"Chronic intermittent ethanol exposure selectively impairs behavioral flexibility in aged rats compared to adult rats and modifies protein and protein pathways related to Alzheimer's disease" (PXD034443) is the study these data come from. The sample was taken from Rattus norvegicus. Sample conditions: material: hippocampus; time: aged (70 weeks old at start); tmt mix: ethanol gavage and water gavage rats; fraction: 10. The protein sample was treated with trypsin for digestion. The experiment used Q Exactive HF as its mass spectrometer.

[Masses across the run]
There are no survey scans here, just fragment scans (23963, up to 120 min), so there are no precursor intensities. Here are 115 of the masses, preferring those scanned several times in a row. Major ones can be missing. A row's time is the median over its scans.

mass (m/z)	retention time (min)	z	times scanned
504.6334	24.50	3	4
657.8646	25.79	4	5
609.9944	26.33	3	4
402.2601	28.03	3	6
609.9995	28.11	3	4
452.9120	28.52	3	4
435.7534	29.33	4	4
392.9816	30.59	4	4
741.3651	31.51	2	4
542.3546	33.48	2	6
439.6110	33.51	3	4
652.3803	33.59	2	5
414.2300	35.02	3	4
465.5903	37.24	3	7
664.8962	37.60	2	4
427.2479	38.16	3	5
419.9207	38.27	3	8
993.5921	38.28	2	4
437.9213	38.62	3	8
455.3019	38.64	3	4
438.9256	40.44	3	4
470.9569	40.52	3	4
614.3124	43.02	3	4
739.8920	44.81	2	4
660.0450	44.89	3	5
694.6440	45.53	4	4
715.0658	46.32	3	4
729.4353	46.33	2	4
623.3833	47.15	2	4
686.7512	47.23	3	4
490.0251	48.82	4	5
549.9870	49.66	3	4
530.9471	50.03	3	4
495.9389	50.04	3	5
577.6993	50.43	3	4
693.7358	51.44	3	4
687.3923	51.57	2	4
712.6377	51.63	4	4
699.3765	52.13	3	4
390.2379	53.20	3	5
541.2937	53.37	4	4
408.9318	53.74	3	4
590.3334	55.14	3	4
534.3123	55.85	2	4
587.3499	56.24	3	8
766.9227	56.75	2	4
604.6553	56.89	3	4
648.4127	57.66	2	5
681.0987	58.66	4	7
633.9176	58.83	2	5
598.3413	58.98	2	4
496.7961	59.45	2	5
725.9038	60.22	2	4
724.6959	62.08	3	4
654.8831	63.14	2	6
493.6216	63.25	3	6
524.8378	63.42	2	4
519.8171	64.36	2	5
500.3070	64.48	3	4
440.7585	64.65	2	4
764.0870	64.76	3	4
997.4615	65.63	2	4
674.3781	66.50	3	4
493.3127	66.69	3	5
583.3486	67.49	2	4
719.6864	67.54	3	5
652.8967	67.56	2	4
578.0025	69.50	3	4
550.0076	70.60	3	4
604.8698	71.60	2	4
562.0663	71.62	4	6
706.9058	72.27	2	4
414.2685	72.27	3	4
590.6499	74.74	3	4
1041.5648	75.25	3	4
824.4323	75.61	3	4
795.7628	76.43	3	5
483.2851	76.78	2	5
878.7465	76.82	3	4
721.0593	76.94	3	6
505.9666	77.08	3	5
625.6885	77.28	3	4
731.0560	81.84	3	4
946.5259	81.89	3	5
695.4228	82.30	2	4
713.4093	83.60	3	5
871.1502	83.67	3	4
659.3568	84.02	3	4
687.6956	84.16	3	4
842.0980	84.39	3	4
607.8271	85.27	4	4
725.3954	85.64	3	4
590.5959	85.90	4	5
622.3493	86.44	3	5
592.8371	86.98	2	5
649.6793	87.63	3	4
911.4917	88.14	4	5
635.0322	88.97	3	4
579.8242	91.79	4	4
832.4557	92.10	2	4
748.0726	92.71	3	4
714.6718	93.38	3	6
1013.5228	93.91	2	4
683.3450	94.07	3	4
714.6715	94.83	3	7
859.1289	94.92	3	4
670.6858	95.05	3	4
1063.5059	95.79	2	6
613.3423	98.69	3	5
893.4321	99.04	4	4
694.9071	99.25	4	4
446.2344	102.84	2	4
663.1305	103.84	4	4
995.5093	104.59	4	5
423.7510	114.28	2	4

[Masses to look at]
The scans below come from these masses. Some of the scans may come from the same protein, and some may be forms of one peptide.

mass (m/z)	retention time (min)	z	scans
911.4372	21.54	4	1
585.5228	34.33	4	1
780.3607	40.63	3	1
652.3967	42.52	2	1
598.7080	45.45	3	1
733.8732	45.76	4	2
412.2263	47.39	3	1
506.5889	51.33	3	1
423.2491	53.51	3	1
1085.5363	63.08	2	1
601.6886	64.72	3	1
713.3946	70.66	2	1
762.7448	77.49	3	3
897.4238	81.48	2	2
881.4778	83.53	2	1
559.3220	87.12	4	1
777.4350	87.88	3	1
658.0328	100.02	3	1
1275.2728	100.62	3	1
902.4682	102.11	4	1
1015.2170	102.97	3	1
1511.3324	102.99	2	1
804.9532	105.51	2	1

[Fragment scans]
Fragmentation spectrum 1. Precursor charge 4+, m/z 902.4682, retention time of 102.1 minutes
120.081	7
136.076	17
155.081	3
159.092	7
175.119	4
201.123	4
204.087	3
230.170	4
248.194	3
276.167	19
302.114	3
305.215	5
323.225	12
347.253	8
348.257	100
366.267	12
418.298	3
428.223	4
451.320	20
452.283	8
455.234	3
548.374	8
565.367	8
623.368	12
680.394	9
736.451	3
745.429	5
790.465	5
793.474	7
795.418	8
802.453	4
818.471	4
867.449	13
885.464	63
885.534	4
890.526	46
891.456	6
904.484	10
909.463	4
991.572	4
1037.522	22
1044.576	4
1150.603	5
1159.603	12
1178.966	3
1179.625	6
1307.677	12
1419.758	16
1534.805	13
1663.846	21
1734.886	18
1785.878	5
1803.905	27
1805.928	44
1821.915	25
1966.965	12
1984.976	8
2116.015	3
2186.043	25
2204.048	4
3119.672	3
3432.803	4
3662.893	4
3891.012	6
Assignments: 120.081 -> imm(F), 136.076 -> imm(Y), 305.215 -> whole tag, 451.320 -> y1, 623.368 -> y3, 736.451 -> y4, 745.429 -> b4, 793.474 -> y5, 802.453 -> b5, 867.449 -> b13²⁺, 885.464 -> y14-NH3²⁺, 890.526 -> y6, 991.572 -> y7, 1037.522 -> y17²⁺, 1044.576 -> b7, 1159.603 -> b8, 1179.625 -> y9, 1419.758 -> b10, 1966.965 -> b15-NH3
Proposed peptide: (tmtpro)-GVFHGIEN(deam)FINEASYMSILGMTPGLGDK(tmtpro) 98%
Source protein: Glutamate dehydrogenase 1, mitochondrial (Glud1, P10860)

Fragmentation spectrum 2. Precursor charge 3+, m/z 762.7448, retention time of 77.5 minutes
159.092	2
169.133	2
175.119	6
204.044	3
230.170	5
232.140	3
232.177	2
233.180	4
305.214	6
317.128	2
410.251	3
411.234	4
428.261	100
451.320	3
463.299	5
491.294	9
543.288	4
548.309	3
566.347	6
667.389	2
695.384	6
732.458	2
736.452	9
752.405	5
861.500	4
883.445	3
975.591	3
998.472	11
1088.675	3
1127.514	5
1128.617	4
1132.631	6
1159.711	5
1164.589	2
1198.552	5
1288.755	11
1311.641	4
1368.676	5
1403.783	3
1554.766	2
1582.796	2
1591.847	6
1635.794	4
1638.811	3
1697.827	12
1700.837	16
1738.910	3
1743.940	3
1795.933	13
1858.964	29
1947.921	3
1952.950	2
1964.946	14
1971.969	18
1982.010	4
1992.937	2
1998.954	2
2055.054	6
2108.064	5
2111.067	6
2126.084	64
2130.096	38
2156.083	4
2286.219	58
Assignments: 159.092 -> imm(W), 175.119 -> y1, 232.140 -> y2, 305.214 -> whole tag, 410.251 -> y4-H2O, 411.234 -> y4-NH3, 428.261 -> y4, 463.299 -> a1, 491.294 -> b1, 543.288 -> y5, 667.389 -> a3, 695.384 -> b3, 732.458 -> internal ALK(tmtpro)D, 752.405 -> b4, 883.445 -> b5, 975.591 -> y6, 998.472 -> b6, 1088.675 -> y7, 1127.514 -> b7, 1159.711 -> y8, 1198.552 -> b8, 1288.755 -> y9, 1311.641 -> b9, 1403.783 -> y10, 1591.847 -> y12, 1738.910 -> y13, 1743.940 -> b10, 1795.933 -> y14, 1858.964 -> b11, 2286.219 -> p
Proposed peptide: (tmtpro)-WGFGMDEALK(tmtpro)DPVGR 99%
Source protein: Regulator of G-protein signaling 7 (Rgs7, P49803)

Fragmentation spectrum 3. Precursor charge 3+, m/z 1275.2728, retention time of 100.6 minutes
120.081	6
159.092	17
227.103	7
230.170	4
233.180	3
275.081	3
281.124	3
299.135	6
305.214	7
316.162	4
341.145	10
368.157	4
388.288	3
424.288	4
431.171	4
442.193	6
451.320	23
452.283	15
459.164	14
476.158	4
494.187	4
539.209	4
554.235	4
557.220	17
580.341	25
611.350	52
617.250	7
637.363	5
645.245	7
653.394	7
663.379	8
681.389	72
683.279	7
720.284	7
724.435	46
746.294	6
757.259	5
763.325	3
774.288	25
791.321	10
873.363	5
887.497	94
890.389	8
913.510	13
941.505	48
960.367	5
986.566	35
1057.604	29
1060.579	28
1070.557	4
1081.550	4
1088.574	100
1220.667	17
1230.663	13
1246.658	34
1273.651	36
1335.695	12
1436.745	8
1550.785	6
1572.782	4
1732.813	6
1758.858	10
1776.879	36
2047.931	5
Assignments: 120.081 -> imm(F), 159.092 -> imm(W), 227.103 -> internal EP, 275.081 -> internal NC(cam), 281.124 -> internal PSN-H2O, 299.135 -> internal PSN, 305.214 -> whole tag, 341.145 -> internal PEN, 424.288 -> a1, 442.193 -> internal PENT, 451.320 -> y1, 452.283 -> b1, 459.164 -> internal PSNC(cam), 476.158 -> internal C(cam)WE, 494.187 -> internal NTDY, 557.220 -> internal PENTD, 580.341 -> b2, 611.350 -> y2, 645.245 -> internal PSNC(cam)W, 653.394 -> a3, 663.379 -> b3-H2O, 681.389 -> b3, 720.284 -> internal PENTDY, 724.435 -> y3, 774.288 -> internal PSNC(cam)WE, 887.497 -> y4, 913.510 -> a5, 941.505 -> b5, 986.566 -> y5, 1057.604 -> y6, 1060.579 -> a6, 1070.557 -> b6-H2O, 1088.574 -> b6, 1220.667 -> y7, 1335.695 -> y8, 1436.745 -> y9, 1550.785 -> y10, 1572.782 -> b10, 1732.813 -> b11, 1758.858 -> y12-H2O, 1776.879 -> y12, 2047.931 -> b13
Proposed peptide: (tmtpro)-FQTPYFWPSNC(cam)WEPENTDYAVYLC(cam)K(tmtpro) 99%
Source protein: Regulator of G-protein signaling 7 (Rgs7, P49803)

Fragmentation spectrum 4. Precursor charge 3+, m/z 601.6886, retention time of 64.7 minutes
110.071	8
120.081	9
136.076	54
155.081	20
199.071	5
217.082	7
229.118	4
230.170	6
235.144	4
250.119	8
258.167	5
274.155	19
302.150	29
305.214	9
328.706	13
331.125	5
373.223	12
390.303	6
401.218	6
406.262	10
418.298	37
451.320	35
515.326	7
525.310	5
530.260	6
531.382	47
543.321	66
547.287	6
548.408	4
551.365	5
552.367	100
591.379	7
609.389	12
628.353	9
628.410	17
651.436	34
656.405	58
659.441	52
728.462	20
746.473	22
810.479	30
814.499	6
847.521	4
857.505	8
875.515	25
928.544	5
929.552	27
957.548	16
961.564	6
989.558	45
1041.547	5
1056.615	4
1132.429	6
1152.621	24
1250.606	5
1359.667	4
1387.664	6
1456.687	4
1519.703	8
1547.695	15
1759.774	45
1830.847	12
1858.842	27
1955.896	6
Assignments: 136.076 -> imm(Y), 199.071 -> internal SE-H2O, 217.082 -> internal SE, 305.214 -> whole tag, 331.125 -> internal SEN, 390.303 -> a1, 418.298 -> b1, 451.320 -> y1, 531.382 -> b2, 552.367 -> y2, 651.436 -> y3, 659.441 -> b3, 728.462 -> b4-H2O, 746.473 -> b4, 814.499 -> y4, 847.521 -> a5, 857.505 -> b5-H2O, 875.515 -> b5, 928.544 -> y5, 961.564 -> a6, 989.558 -> b6, 1152.621 -> b7
Proposed peptide: (tmtpro)-LLQSENYVTK(tmtpro) 99%
Source protein: Calcium binding protein 39-like (Cab39l, F7FIZ4)

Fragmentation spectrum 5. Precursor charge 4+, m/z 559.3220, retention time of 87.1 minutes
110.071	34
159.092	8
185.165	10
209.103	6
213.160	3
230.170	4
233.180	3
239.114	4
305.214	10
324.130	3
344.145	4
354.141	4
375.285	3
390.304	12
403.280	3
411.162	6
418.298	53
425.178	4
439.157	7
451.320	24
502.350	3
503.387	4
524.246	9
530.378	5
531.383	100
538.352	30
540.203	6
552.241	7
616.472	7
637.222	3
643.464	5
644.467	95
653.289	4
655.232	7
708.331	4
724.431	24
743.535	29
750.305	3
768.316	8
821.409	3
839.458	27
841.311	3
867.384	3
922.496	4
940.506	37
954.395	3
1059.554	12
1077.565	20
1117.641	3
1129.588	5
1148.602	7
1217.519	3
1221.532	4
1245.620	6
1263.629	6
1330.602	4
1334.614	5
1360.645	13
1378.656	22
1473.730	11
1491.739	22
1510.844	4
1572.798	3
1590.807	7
Assignments: 110.071 -> imm(H), 159.092 -> imm(W), 185.165 -> internal LV-CO, 209.103 -> internal AH, 213.160 -> internal LV, 239.114 -> internal HT, 305.214 -> whole tag, 324.130 -> internal DAH, 344.145 -> internal IDD, 354.141 -> internal HTD, 390.304 -> a1, 418.298 -> b1, 425.178 -> internal DAHT, 439.157 -> internal DDAH, 451.320 -> y1, 503.387 -> a2, 531.383 -> b2, 538.352 -> y2, 616.472 -> a3, 644.467 -> b3, 724.431 -> y3, 743.535 -> b4, 839.458 -> y4, 922.496 -> y5-H2O, 940.506 -> y5, 1059.554 -> y6-H2O, 1077.565 -> y6, 1117.641 -> p²⁺, 1148.602 -> y7, 1245.620 -> y8-H2O, 1263.629 -> y8, 1360.645 -> y9-H2O, 1378.656 -> y9, 1473.730 -> y10-H2O, 1491.739 -> y10, 1510.844 -> b11, 1572.798 -> y11-H2O, 1590.807 -> y11
Proposed peptide: (tmtpro)-ILLVIDDAHTDWSK(tmtpro) 99%
Source protein: Synapsin-3 (Syn3, O70441)

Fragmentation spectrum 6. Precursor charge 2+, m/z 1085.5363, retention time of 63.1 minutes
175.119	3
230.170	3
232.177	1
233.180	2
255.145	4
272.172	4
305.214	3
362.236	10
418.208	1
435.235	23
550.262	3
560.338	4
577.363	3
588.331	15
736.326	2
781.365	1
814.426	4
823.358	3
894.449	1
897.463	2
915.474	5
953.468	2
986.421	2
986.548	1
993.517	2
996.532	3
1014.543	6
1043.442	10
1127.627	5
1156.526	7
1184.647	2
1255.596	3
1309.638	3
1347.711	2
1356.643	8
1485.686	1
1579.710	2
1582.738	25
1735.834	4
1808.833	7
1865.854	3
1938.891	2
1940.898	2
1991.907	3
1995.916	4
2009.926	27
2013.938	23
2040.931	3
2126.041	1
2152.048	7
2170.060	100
Assignments: 175.119 -> y1, 255.145 -> y2-NH3, 272.172 -> y2, 305.214 -> whole tag, 362.236 -> b1, 418.208 -> y3-NH3, 435.235 -> y3, 550.262 -> y4, 560.338 -> a3, 588.331 -> b3, 736.326 -> y6, 814.426 -> b5, 823.358 -> y7, 897.463 -> b6-H2O, 915.474 -> b6, 986.421 -> y8, 986.548 -> a7, 996.532 -> b7-H2O, 1014.543 -> b7, 1043.442 -> y9, 1127.627 -> b8, 1156.526 -> y10, 1184.647 -> b9, 1255.596 -> y11, 1347.711 -> b10, 1356.643 -> y12, 1485.686 -> y13, 1582.738 -> y14, 1735.834 -> b14, 1808.833 -> y16, 2170.060 -> p
Proposed peptide: (tmtpro)-GPEPETVIGYSGEDYPR 99%
Source protein: a variant or close relative of Neurofascin (Nfasc, P97685)

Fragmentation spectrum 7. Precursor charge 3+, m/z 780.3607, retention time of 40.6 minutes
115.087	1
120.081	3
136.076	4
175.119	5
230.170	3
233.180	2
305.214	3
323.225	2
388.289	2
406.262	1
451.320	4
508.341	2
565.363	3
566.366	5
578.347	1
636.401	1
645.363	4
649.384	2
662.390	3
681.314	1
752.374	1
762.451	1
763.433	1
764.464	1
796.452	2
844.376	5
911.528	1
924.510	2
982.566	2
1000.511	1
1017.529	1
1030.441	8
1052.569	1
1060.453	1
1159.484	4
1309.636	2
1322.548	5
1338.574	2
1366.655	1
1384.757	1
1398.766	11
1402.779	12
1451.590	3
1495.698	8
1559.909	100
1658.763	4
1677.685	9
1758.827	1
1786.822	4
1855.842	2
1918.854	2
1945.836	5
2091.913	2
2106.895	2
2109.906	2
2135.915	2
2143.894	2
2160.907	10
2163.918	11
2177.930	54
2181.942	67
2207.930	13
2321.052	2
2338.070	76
Assignments: 120.081 -> imm(F), 136.076 -> imm(Y), 175.119 -> y1, 305.214 -> whole tag, 645.363 -> b4-NH3, 662.390 -> b4, 681.314 -> y5, 844.376 -> y6, 1000.511 -> b7-NH3, 1017.529 -> b7, 1030.441 -> y8, 1159.484 -> y9, 1309.636 -> b9, 1322.548 -> y10, 1366.655 -> b10, 1451.590 -> y11, 1495.698 -> b11, 1658.763 -> b12, 1677.685 -> y13, 1758.827 -> a13, 1786.822 -> b13
Proposed peptide: (tmtpro)-SGGRPEEYEGEYQC(cam)FAR 90%
Source protein: Neurofascin (Nfasc, P97685)

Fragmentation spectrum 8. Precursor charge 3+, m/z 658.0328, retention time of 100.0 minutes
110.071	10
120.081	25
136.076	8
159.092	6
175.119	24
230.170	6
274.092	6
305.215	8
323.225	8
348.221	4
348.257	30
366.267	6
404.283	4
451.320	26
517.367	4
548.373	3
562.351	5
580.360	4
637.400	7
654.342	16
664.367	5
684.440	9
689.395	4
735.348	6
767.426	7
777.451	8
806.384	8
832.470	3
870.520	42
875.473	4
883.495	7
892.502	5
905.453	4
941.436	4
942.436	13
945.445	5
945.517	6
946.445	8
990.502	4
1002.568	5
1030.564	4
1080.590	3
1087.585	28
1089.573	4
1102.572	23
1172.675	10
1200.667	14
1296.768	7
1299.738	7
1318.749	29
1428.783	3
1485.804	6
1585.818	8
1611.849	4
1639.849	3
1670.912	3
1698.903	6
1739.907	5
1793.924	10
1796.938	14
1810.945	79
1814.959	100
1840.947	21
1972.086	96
Assignments: 136.076 -> imm(Y), 159.092 -> imm(W), 175.119 -> y1, 305.215 -> whole tag, 348.257 -> a1, 654.342 -> b3, 684.440 -> y6, 767.426 -> b4, 870.520 -> y7, 990.502 -> y8-NH3, 1089.573 -> y9-NH3, 1102.572 -> b7, 1318.749 -> y11, 1585.818 -> b11, 1670.912 -> a12, 1698.903 -> b12, 1972.086 -> p
Proposed peptide: (tmtpro)-AYDLVVDWPVTLVR with a sodium ion in place of a proton (+21.982 Da); the site is not settled 90%
Source protein: NADH dehydrogenase [ubiquinone] 1 beta subcomplex subunit 10 (Ndufb10, A6HCX0)

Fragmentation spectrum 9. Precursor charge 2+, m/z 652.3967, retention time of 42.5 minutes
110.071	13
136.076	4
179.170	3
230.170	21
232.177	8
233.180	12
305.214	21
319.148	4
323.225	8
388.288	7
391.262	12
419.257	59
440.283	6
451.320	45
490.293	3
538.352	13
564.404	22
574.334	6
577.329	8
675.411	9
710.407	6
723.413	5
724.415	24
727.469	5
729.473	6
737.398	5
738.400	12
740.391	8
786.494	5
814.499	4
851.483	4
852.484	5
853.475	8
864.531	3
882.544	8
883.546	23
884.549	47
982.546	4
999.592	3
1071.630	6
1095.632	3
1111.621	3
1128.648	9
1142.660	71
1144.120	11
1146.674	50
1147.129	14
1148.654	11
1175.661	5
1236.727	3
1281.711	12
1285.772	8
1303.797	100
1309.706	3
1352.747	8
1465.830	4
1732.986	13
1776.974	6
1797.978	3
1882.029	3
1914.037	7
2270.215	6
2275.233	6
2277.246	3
Assignments: 136.076 -> imm(Y), 305.214 -> whole tag, 391.262 -> a2, 419.257 -> b2, 451.320 -> y1, 490.293 -> b3, 564.404 -> y2, 740.391 -> b5, 814.499 -> y4, 853.475 -> b6
Proposed peptide: (tmtpro)-GGAYSLK(tmtpro) 45%; alternatively (tmtpro)-GGASYLK(tmtpro) 40%; alternatively anything else 15%
Source protein: Angiopoietin-like 6 (Angptl6, B2RYM1), if the peptide is right

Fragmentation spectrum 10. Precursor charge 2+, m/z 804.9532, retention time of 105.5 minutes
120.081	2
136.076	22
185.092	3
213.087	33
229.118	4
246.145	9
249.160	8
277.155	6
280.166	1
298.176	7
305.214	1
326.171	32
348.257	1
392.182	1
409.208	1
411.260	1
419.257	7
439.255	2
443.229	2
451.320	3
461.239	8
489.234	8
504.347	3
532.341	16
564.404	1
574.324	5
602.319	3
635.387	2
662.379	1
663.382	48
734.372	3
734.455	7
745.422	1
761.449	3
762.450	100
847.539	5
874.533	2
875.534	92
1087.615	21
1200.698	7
Assignments: 136.076 -> imm(Y), 185.092 -> internal PD-CO, 213.087 -> internal PD, 229.118 -> y2-NH3, 246.145 -> y2, 249.160 -> internal LY-CO, 277.155 -> internal LY, 305.214 -> whole tag, 326.171 -> internal IPD, 392.182 -> y3-NH3, 409.208 -> y3, 419.257 -> b1, 439.255 -> internal IPDL, 489.234 -> internal PDLY, 504.347 -> a2, 532.341 -> b2, 602.319 -> internal PDLYL, 635.387 -> a3, 663.382 -> b3, 734.372 -> y6, 734.455 -> a4, 745.422 -> b4-NH3, 762.450 -> b4, 847.539 -> a5, 875.534 -> b5, 1087.615 -> b7, 1200.698 -> b8
Proposed peptide: (tmtpro)-NIMVIPDLYLN 99%
Source protein: Glutamate dehydrogenase 1, mitochondrial (Glud1, P10860)

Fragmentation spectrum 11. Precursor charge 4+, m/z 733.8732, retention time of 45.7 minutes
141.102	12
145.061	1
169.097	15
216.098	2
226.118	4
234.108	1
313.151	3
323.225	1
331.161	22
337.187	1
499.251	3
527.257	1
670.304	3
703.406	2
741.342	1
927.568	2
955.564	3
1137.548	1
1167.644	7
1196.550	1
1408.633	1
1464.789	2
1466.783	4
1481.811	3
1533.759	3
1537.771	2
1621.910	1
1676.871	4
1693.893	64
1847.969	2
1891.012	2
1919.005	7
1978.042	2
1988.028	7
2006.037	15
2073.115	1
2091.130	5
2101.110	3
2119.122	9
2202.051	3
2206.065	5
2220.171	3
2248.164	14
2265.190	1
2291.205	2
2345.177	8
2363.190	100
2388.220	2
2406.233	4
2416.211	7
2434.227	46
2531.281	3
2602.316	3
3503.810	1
Assignments: 141.102 -> internal PA-CO, 145.061 -> y2-H2O, 169.097 -> internal PA, 216.098 -> y3-H2O, 226.118 -> internal PGA, 234.108 -> y3, 313.151 -> y4-H2O, 331.161 -> y4, 337.187 -> internal PAAP, 499.251 -> y6, 527.257 -> internal PDSAR, 927.568 -> a7, 955.564 -> b7, 1167.644 -> b9, 1464.789 -> b12-NH3, 1481.811 -> b12, 1676.871 -> b14-NH3, 1693.893 -> b14, 1847.969 -> b16, 1891.012 -> a17, 1919.005 -> b17, 1978.042 -> a18, 1988.028 -> b18-H2O, 2006.037 -> b18, 2091.130 -> a19, 2101.110 -> b19-H2O, 2119.122 -> b19, 2220.171 -> a20, 2248.164 -> b20, 2345.177 -> b21-H2O, 2363.190 -> b21, 2406.233 -> a22, 2416.211 -> b22-H2O, 2434.227 -> b22, 2531.281 -> b23, 2602.316 -> b24
Proposed peptide: (tmtpro)-RPAAPSAPDSARPDPGASLEDAPAPAGS 99%
Source protein: Transmembrane protein 259 (Tmem259, F1LPC5)

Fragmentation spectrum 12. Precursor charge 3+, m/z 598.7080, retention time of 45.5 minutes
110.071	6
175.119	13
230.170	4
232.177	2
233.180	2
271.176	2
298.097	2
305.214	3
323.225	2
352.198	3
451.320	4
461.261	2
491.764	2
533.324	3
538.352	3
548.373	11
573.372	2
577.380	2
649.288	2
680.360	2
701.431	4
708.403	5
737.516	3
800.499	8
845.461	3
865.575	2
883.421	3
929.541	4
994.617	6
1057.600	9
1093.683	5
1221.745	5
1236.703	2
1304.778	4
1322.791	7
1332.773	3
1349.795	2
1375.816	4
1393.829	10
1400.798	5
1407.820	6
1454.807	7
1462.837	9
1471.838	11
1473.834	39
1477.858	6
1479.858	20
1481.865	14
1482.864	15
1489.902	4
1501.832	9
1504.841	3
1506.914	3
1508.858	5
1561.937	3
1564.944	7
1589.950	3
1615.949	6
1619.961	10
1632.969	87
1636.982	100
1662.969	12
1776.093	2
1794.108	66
Assignments: 175.119 -> y1, 271.176 -> y2-NH3, 305.214 -> whole tag, 573.372 -> y5, 701.431 -> y6, 737.516 -> b1, 800.499 -> y7, 865.575 -> b2, 929.541 -> y8, 994.617 -> b3, 1057.600 -> y9, 1093.683 -> b4, 1221.745 -> b5, 1304.778 -> b6-H2O, 1322.791 -> b6, 1375.816 -> b7-H2O, 1393.829 -> b7, 1506.914 -> b8, 1794.108 -> p
Proposed peptide: (tmtpro)-K(tmtpro)QEVQTAILR 99%
Source protein: Protein phosphatase 1, regulatory subunit 13B (Ppp1r13b, A0ABK0LM46)

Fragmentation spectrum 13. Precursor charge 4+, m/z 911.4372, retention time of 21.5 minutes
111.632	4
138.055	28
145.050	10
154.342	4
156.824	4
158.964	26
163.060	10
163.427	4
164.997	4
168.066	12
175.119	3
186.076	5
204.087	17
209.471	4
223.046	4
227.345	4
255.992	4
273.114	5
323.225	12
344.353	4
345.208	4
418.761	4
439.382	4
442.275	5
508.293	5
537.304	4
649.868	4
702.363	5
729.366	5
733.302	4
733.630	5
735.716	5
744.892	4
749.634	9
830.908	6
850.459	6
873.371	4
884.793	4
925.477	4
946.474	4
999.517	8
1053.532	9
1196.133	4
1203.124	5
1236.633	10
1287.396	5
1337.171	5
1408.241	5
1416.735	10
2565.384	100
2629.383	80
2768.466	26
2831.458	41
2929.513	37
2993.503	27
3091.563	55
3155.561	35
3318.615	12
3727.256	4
Assignments: -
Proposed peptide: unknown

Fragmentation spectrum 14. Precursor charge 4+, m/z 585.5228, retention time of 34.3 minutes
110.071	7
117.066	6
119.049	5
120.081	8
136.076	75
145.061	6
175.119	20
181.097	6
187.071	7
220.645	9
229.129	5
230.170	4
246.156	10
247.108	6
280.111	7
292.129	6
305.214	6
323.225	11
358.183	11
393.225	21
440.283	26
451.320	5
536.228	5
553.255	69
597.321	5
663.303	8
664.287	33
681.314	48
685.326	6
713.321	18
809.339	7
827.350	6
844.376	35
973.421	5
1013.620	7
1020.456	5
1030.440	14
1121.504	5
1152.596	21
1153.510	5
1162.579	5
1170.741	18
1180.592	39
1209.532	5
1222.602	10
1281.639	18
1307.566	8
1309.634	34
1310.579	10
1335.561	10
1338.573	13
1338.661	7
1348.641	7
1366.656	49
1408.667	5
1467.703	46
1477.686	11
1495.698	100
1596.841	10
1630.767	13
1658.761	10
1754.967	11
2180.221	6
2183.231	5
Same neutral mass as scan 7, at another charge, but 6 min earlier. Shared peaks include scan 7's b9, b10, b11, b12, y1, y5, y6 and y8.
Assignments: 120.081 -> imm(F), 136.076 -> imm(Y), 175.119 -> y1, 187.071 -> internal EG, 229.129 -> y2-NH3, 246.156 -> y2, 292.129 -> internal YQ, 305.214 -> whole tag, 393.225 -> y3, 536.228 -> y4-NH3, 553.255 -> y4, 664.287 -> y5-NH3, 681.314 -> y5, 827.350 -> y6-NH3, 844.376 -> y6, 973.421 -> y7, 1030.440 -> y8, 1152.596 -> a8, 1162.579 -> b8-H2O, 1180.592 -> b8, 1281.639 -> a9, 1309.634 -> b9, 1338.661 -> a10, 1348.641 -> b10-H2O, 1366.656 -> b10, 1467.703 -> a11, 1477.686 -> b11-H2O, 1495.698 -> b11, 1630.767 -> a12, 1658.761 -> b12
Proposed peptide: (tmtpro)-SGGRPEEYEGEYQC(cam)FAR 99%
Source protein: Neurofascin (Nfasc, P97685)

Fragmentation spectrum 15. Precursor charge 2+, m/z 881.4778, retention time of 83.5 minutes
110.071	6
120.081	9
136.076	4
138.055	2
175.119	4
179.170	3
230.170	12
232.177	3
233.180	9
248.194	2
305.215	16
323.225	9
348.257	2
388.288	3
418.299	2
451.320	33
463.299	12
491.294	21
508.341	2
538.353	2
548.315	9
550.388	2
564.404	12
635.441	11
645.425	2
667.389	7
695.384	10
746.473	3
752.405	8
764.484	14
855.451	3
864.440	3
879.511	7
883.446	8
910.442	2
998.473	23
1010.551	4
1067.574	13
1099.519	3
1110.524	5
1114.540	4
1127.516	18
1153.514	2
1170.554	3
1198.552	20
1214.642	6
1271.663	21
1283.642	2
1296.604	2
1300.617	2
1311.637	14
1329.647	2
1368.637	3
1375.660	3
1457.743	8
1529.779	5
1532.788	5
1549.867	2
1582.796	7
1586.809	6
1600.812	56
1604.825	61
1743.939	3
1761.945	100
Relative to scan 2, the neutral mass is about 524.27 Da lighter. The peaks in common include scan 2's b1, b3, b4, b5, b6, b7, b8 and b9. Shifted by that mass: scan 2's y6 to 451.320 (y1 here), y7 to 564.404 (y2 here), y8 to 635.441 (y3 here), y9 to 764.484 (y4 here), y10 to 879.511 (y5 here).
Assignments: 120.081 -> imm(F), 305.215 -> whole tag, 451.320 -> y1, 463.299 -> a1, 491.294 -> b1, 548.315 -> b2, 564.404 -> y2, 635.441 -> y3, 667.389 -> a3, 695.384 -> b3, 746.473 -> y4-H2O, 752.405 -> b4, 764.484 -> y4, 855.451 -> a5, 879.511 -> y5, 883.446 -> b5, 998.473 -> b6, 1010.551 -> y6, 1067.574 -> y7, 1099.519 -> a7, 1127.516 -> b7, 1170.554 -> a8, 1198.552 -> b8, 1214.642 -> y8, 1271.663 -> y9, 1283.642 -> a9, 1311.637 -> b9, 1761.945 -> p
Proposed peptide: (tmtpro)-WGFGMDEALK(tmtpro) 99%
Source protein: Regulator of G-protein signaling 7 (Rgs7, P49803)

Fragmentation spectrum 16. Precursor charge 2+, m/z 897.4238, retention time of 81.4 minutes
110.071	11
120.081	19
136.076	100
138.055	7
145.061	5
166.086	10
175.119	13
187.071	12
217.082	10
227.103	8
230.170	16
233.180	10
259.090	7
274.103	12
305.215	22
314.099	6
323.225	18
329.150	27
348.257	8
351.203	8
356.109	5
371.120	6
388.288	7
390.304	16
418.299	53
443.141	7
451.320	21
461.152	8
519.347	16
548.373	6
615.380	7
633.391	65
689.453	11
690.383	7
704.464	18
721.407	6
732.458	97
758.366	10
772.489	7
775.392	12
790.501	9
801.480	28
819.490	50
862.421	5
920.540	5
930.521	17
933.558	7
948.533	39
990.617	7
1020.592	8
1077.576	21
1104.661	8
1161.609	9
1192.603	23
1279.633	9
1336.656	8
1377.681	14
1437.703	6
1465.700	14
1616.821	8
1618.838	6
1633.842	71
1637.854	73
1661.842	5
Assignments: 120.081 -> imm(F), 136.076 -> imm(Y), 145.061 -> internal SG, 166.086 -> y1, 187.071 -> internal GE, 217.082 -> internal SE, 274.103 -> internal SGE, 305.215 -> whole tag, 329.150 -> y2, 390.304 -> a1, 418.299 -> b1, 461.152 -> internal SEED, 519.347 -> b2, 615.380 -> b3-H2O, 633.391 -> b3, 704.464 -> a4, 732.458 -> b4, 801.480 -> b5-H2O, 819.490 -> b5, 920.540 -> a6, 930.521 -> b6-H2O, 948.533 -> b6, 1077.576 -> b7, 1192.603 -> b8, 1279.633 -> b9, 1336.656 -> b10, 1437.703 -> a11, 1465.700 -> b11
Proposed peptide: (tmtpro)-ITNVSEEDSGEYF 99%
Source protein: Neurofascin (Nfasc, P97685)

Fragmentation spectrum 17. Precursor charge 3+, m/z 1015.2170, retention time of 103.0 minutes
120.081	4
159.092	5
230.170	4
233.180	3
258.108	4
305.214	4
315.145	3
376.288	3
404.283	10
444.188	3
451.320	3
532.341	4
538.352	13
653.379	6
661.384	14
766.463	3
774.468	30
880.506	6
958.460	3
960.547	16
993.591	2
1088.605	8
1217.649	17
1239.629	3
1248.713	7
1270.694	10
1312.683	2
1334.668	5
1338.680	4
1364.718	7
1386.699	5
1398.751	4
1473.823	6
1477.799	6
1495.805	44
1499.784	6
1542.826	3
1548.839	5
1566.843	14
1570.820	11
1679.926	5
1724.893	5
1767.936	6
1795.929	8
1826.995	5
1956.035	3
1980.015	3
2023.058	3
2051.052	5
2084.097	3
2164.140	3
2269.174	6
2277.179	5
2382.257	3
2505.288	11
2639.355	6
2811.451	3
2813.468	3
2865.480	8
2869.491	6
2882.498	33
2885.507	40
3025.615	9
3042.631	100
Assignments: -
Proposed peptide: no peptide assigned

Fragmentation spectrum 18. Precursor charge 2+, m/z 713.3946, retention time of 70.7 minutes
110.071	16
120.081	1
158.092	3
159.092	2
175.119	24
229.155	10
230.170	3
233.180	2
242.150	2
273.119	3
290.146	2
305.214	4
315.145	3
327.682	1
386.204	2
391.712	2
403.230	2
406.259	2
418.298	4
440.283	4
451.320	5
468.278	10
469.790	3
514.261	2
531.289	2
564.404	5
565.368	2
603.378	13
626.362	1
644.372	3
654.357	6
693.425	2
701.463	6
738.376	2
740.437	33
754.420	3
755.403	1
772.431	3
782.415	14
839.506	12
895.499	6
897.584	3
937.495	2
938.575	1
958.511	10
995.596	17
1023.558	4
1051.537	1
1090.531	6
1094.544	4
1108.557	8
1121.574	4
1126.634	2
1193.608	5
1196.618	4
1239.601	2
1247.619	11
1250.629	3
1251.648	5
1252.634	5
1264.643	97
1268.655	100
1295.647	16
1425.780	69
Assignments: 158.092 -> y1-NH3, 159.092 -> imm(W), 175.119 -> y1, 273.119 -> y2-NH3, 290.146 -> y2, 305.214 -> whole tag, 386.204 -> y3-NH3, 403.230 -> y3, 440.283 -> a1, 468.278 -> b1, 514.261 -> y4-NH3, 531.289 -> y4, 626.362 -> a2, 644.372 -> y5, 654.357 -> b2, 754.420 -> a3, 755.403 -> y6-NH3, 772.431 -> y6, 782.415 -> b3, 895.499 -> b4, 958.511 -> y7, 1023.558 -> b5, 1425.780 -> p
Proposed peptide: (tmtpro)-YWQIQLDR 99%
Source protein: Regulator of G-protein signaling 7 (Rgs7, P49803)

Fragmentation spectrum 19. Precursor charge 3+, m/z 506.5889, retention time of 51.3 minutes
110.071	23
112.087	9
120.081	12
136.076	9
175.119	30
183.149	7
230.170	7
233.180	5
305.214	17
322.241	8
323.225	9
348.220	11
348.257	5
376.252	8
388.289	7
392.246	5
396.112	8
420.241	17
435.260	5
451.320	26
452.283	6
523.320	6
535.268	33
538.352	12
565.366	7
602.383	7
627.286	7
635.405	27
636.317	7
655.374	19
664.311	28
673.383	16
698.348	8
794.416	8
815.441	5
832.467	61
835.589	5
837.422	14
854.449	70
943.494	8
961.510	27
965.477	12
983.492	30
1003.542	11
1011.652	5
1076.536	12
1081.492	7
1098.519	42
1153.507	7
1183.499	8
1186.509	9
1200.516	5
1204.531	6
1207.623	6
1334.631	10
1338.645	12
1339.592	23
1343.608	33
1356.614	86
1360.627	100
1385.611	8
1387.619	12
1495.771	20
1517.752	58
Assignments: -
Proposed peptide: unknown

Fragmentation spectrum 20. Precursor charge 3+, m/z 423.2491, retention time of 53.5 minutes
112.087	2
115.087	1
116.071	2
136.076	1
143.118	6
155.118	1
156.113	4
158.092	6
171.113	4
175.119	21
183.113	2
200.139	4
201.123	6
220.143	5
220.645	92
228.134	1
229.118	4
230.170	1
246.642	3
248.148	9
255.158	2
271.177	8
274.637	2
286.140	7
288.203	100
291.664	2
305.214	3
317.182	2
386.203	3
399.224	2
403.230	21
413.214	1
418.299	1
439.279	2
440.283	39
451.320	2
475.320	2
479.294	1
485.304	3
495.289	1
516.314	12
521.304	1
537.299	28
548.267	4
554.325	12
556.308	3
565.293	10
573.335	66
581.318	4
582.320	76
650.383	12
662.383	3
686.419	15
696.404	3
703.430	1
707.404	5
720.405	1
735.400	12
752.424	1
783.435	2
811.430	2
Assignments: 112.087 -> imm(R-NH3), 136.076 -> imm(Y), 143.118 -> internal LG-CO, 158.092 -> y1-NH3, 171.113 -> internal LG, 175.119 -> y1, 200.139 -> internal NL-CO, 201.123 -> internal LD-CO, 228.134 -> internal NL, 229.118 -> internal LD, 271.177 -> y2-NH3, 286.140 -> internal GLD, 288.203 -> y2, 305.214 -> whole tag, 386.203 -> y3-NH3, 399.224 -> internal LGLD, 403.230 -> y3, 440.283 -> a1, 516.314 -> y4, 554.325 -> a2, 556.308 -> y5-NH3, 565.293 -> b2-NH3, 573.335 -> y5, 582.320 -> b2, 686.419 -> y6, 735.400 -> b4-NH3, 752.424 -> b4, 783.435 -> y7-NH3
Proposed peptide: (tmtpro)-YNLGLDLR 99%
Source protein: Glutamate dehydrogenase 1, mitochondrial (Glud1, P10860)

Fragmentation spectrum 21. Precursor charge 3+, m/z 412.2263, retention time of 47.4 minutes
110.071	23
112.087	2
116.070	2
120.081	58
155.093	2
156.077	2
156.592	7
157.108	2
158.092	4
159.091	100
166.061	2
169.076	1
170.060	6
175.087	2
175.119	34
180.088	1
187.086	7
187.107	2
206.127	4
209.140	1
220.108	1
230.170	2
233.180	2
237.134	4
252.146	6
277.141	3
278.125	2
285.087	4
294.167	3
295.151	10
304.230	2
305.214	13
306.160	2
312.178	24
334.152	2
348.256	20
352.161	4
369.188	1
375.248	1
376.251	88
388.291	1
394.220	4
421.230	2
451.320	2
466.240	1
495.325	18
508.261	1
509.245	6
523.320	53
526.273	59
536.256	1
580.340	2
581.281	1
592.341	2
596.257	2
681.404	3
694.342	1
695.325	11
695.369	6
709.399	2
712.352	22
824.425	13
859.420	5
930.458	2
Assignments: 110.071 -> imm(H), 112.087 -> imm(R-NH3), 120.081 -> imm(F), 156.592 -> y2²⁺, 157.108 -> y1-H2O, 158.092 -> y1-NH3, 159.091 -> imm(W), 175.119 -> y1, 206.127 -> y3²⁺, 209.140 -> internal VH-CO, 237.134 -> internal VH, 294.167 -> y2-H2O, 295.151 -> y2-NH3, 305.214 -> whole tag, 306.160 -> internal FW-CO, 312.178 -> y2, 334.152 -> internal FW, 348.256 -> a1, 352.161 -> internal DVH, 376.251 -> b1, 394.220 -> y3-NH3, 495.325 -> a2, 508.261 -> y4-H2O, 509.245 -> y4-NH3, 523.320 -> b2, 526.273 -> y4, 681.404 -> a3, 694.342 -> y5-H2O, 695.325 -> y5-NH3, 709.399 -> b3, 712.352 -> y5, 824.425 -> b4, 859.420 -> y6
Proposed peptide: (tmtpro)-AFWDVHR 99%
Source protein: Regulator of G-protein signaling 7 (Rgs7, P49803)

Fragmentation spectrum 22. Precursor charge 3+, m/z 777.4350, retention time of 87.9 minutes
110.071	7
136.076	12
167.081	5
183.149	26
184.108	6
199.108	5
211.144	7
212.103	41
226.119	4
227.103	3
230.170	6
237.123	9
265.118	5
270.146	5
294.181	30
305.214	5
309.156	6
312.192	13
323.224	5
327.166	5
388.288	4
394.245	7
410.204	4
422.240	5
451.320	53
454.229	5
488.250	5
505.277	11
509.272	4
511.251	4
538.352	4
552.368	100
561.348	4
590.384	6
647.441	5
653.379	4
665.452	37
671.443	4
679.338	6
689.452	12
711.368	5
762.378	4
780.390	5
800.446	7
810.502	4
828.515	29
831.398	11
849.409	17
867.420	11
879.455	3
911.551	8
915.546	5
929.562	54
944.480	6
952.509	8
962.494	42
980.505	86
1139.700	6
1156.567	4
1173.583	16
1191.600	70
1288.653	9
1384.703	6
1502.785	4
Assignments: 136.076 -> imm(Y), 183.149 -> internal IP-CO, 184.108 -> internal PN-CO, 199.108 -> b2, 211.144 -> internal IP, 212.103 -> internal PN, 226.119 -> internal PQ, 237.123 -> internal TY-CO, 265.118 -> internal TY, 270.146 -> b3, 294.181 -> internal PIT-H2O, 305.214 -> whole tag, 309.156 -> internal PNP, 312.192 -> internal PIT, 327.166 -> internal PQT, 410.204 -> internal PSPQ, 422.240 -> internal IPNP, 451.320 -> y1, 454.229 -> b5, 511.251 -> internal PSPQT, 552.368 -> y2, 561.348 -> y7-H2O²⁺, 647.441 -> y3-H2O, 665.452 -> y3, 679.338 -> b7, 762.378 -> b8-H2O, 780.390 -> b8, 810.502 -> y4-H2O, 828.515 -> y4, 849.409 -> b9-H2O, 867.420 -> b9, 911.551 -> y5-H2O, 929.562 -> y5, 952.509 -> a10, 962.494 -> b10-H2O, 980.505 -> b10, 1139.700 -> y7, 1173.583 -> b12-H2O, 1191.600 -> b12, 1288.653 -> b13, 1384.703 -> b14-NH3, 1502.785 -> b15
Proposed peptide: TPAPSPQTSIPNPITYLTK(tmtpro) 99%
Source protein: NADH dehydrogenase [ubiquinone] 1 beta subcomplex subunit 10 (Ndufb10, A6HCX0)

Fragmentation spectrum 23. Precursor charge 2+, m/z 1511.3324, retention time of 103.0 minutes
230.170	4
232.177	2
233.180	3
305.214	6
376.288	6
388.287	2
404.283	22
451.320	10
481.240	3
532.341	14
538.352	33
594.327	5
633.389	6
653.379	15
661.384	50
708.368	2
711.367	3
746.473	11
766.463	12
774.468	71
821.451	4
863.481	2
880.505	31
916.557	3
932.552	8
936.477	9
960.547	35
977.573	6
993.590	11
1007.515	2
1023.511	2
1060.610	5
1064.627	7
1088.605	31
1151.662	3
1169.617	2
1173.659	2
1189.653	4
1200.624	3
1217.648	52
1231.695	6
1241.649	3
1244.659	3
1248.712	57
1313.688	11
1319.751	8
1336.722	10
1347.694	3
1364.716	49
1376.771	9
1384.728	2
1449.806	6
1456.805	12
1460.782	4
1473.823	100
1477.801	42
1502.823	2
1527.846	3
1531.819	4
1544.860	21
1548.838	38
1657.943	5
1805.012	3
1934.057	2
Assignments: 305.214 -> whole tag, 376.288 -> a1, 404.283 -> b1, 451.320 -> y1, 481.240 -> internal PGAPSA, 532.341 -> b2, 538.352 -> y2, 633.389 -> a3, 653.379 -> y3, 661.384 -> b3, 746.473 -> a4, 766.463 -> y4, 774.468 -> b4, 863.481 -> y5-NH3, 880.505 -> y5, 932.552 -> a5, 960.547 -> b5, 993.590 -> y6, 1060.610 -> a6, 1064.627 -> y7, 1088.605 -> b6, 1151.662 -> y8, 1189.653 -> a7, 1200.624 -> b7-NH3, 1217.648 -> b7, 1231.695 -> y9-NH3, 1248.712 -> y9, 1319.751 -> y10, 1336.722 -> a8, 1347.694 -> b8-NH3, 1364.716 -> b8, 1376.771 -> y11, 1449.806 -> a9, 1456.805 -> y12-NH3, 1460.782 -> b9-NH3, 1473.823 -> y12, 1477.801 -> b9, 1502.823 -> p-NH3²⁺, 1527.846 -> y13-NH3, 1531.819 -> b10-NH3, 1544.860 -> y13, 1548.838 -> b10, 1657.943 -> y14, 1805.012 -> y15, 1934.057 -> y16
Proposed peptide: (tmtpro)-VQEIWQEFLAPGAPSAINLDSK(tmtpro) 99%
Source protein: Regulator of G-protein signaling 7 (Rgs7, P49803)

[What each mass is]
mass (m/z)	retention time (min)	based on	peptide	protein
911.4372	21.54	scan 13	unknown	-
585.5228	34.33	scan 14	(tmtpro)-SGGRPEEYEGEYQC(cam)FAR	Nfasc
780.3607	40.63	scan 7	(tmtpro)-SGGRPEEYEGEYQC(cam)FAR	Nfasc
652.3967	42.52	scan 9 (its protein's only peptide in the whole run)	(tmtpro)-GGAYSLK(tmtpro) (only a guess)	Angptl6, if the peptide is right (rests on one peptide)
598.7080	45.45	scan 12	(tmtpro)-K(tmtpro)QEVQTAILR	Ppp1r13b
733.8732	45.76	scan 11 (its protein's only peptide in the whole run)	(tmtpro)-RPAAPSAPDSARPDPGASLEDAPAPAGS	Tmem259 (rests on one peptide)
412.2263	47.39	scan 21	(tmtpro)-AFWDVHR	Rgs7
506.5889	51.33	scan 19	unknown	-
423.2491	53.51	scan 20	(tmtpro)-YNLGLDLR	Glud1
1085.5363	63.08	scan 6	(tmtpro)-GPEPETVIGYSGEDYPR	a variant or close relative of Nfasc
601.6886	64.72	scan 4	(tmtpro)-LLQSENYVTK(tmtpro)	Cab39l
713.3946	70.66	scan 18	(tmtpro)-YWQIQLDR	Rgs7
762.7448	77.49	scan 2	(tmtpro)-WGFGMDEALK(tmtpro)DPVGR	Rgs7
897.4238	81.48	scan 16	(tmtpro)-ITNVSEEDSGEYF	Nfasc
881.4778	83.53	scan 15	(tmtpro)-WGFGMDEALK(tmtpro)	Rgs7
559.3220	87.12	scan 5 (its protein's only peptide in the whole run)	(tmtpro)-ILLVIDDAHTDWSK(tmtpro)	Syn3 (rests on one peptide)
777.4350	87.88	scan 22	TPAPSPQTSIPNPITYLTK(tmtpro)	Ndufb10
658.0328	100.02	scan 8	(tmtpro)-AYDLVVDWPVTLVR, carrying a sodium ion in place of a proton (+21.982 Da) at an undetermined site	Ndufb10
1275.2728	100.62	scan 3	(tmtpro)-FQTPYFWPSNC(cam)WEPENTDYAVYLC(cam)K(tmtpro)	Rgs7
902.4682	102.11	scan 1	(tmtpro)-GVFHGIEN(deam)FINEASYMSILGMTPGLGDK(tmtpro)	Glud1
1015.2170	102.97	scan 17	unknown	-
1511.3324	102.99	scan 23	(tmtpro)-VQEIWQEFLAPGAPSAINLDSK(tmtpro)	Rgs7
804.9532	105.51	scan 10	(tmtpro)-NIMVIPDLYLN	Glud1

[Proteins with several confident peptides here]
- Scans 1, 10 and 20: 3 peptides of Glutamate dehydrogenase 1, mitochondrial (Glud1, P10860). These scans cover residues 275-302, 421-431 and 528-535 of its 558 residues.
- Scans 2, 3, 15, 18, 21 and 23: 6 peptides of Regulator of G-protein signaling 7 (Rgs7, P49803). These scans cover residues 110-134, 195-201, 264-271, 330-344 and 381-402 of its 477 residues.
- Scans 6, 7, 14 and 16: 3 peptides of Neurofascin (Nfasc, P97685) or of its close relatives.
- Scans 8 and 22: 2 peptides of NADH dehydrogenase [ubiquinone] 1 beta subcomplex subunit 10 (Ndufb10, A6HCX0). These scans cover residues 17-49 of its 176 residues.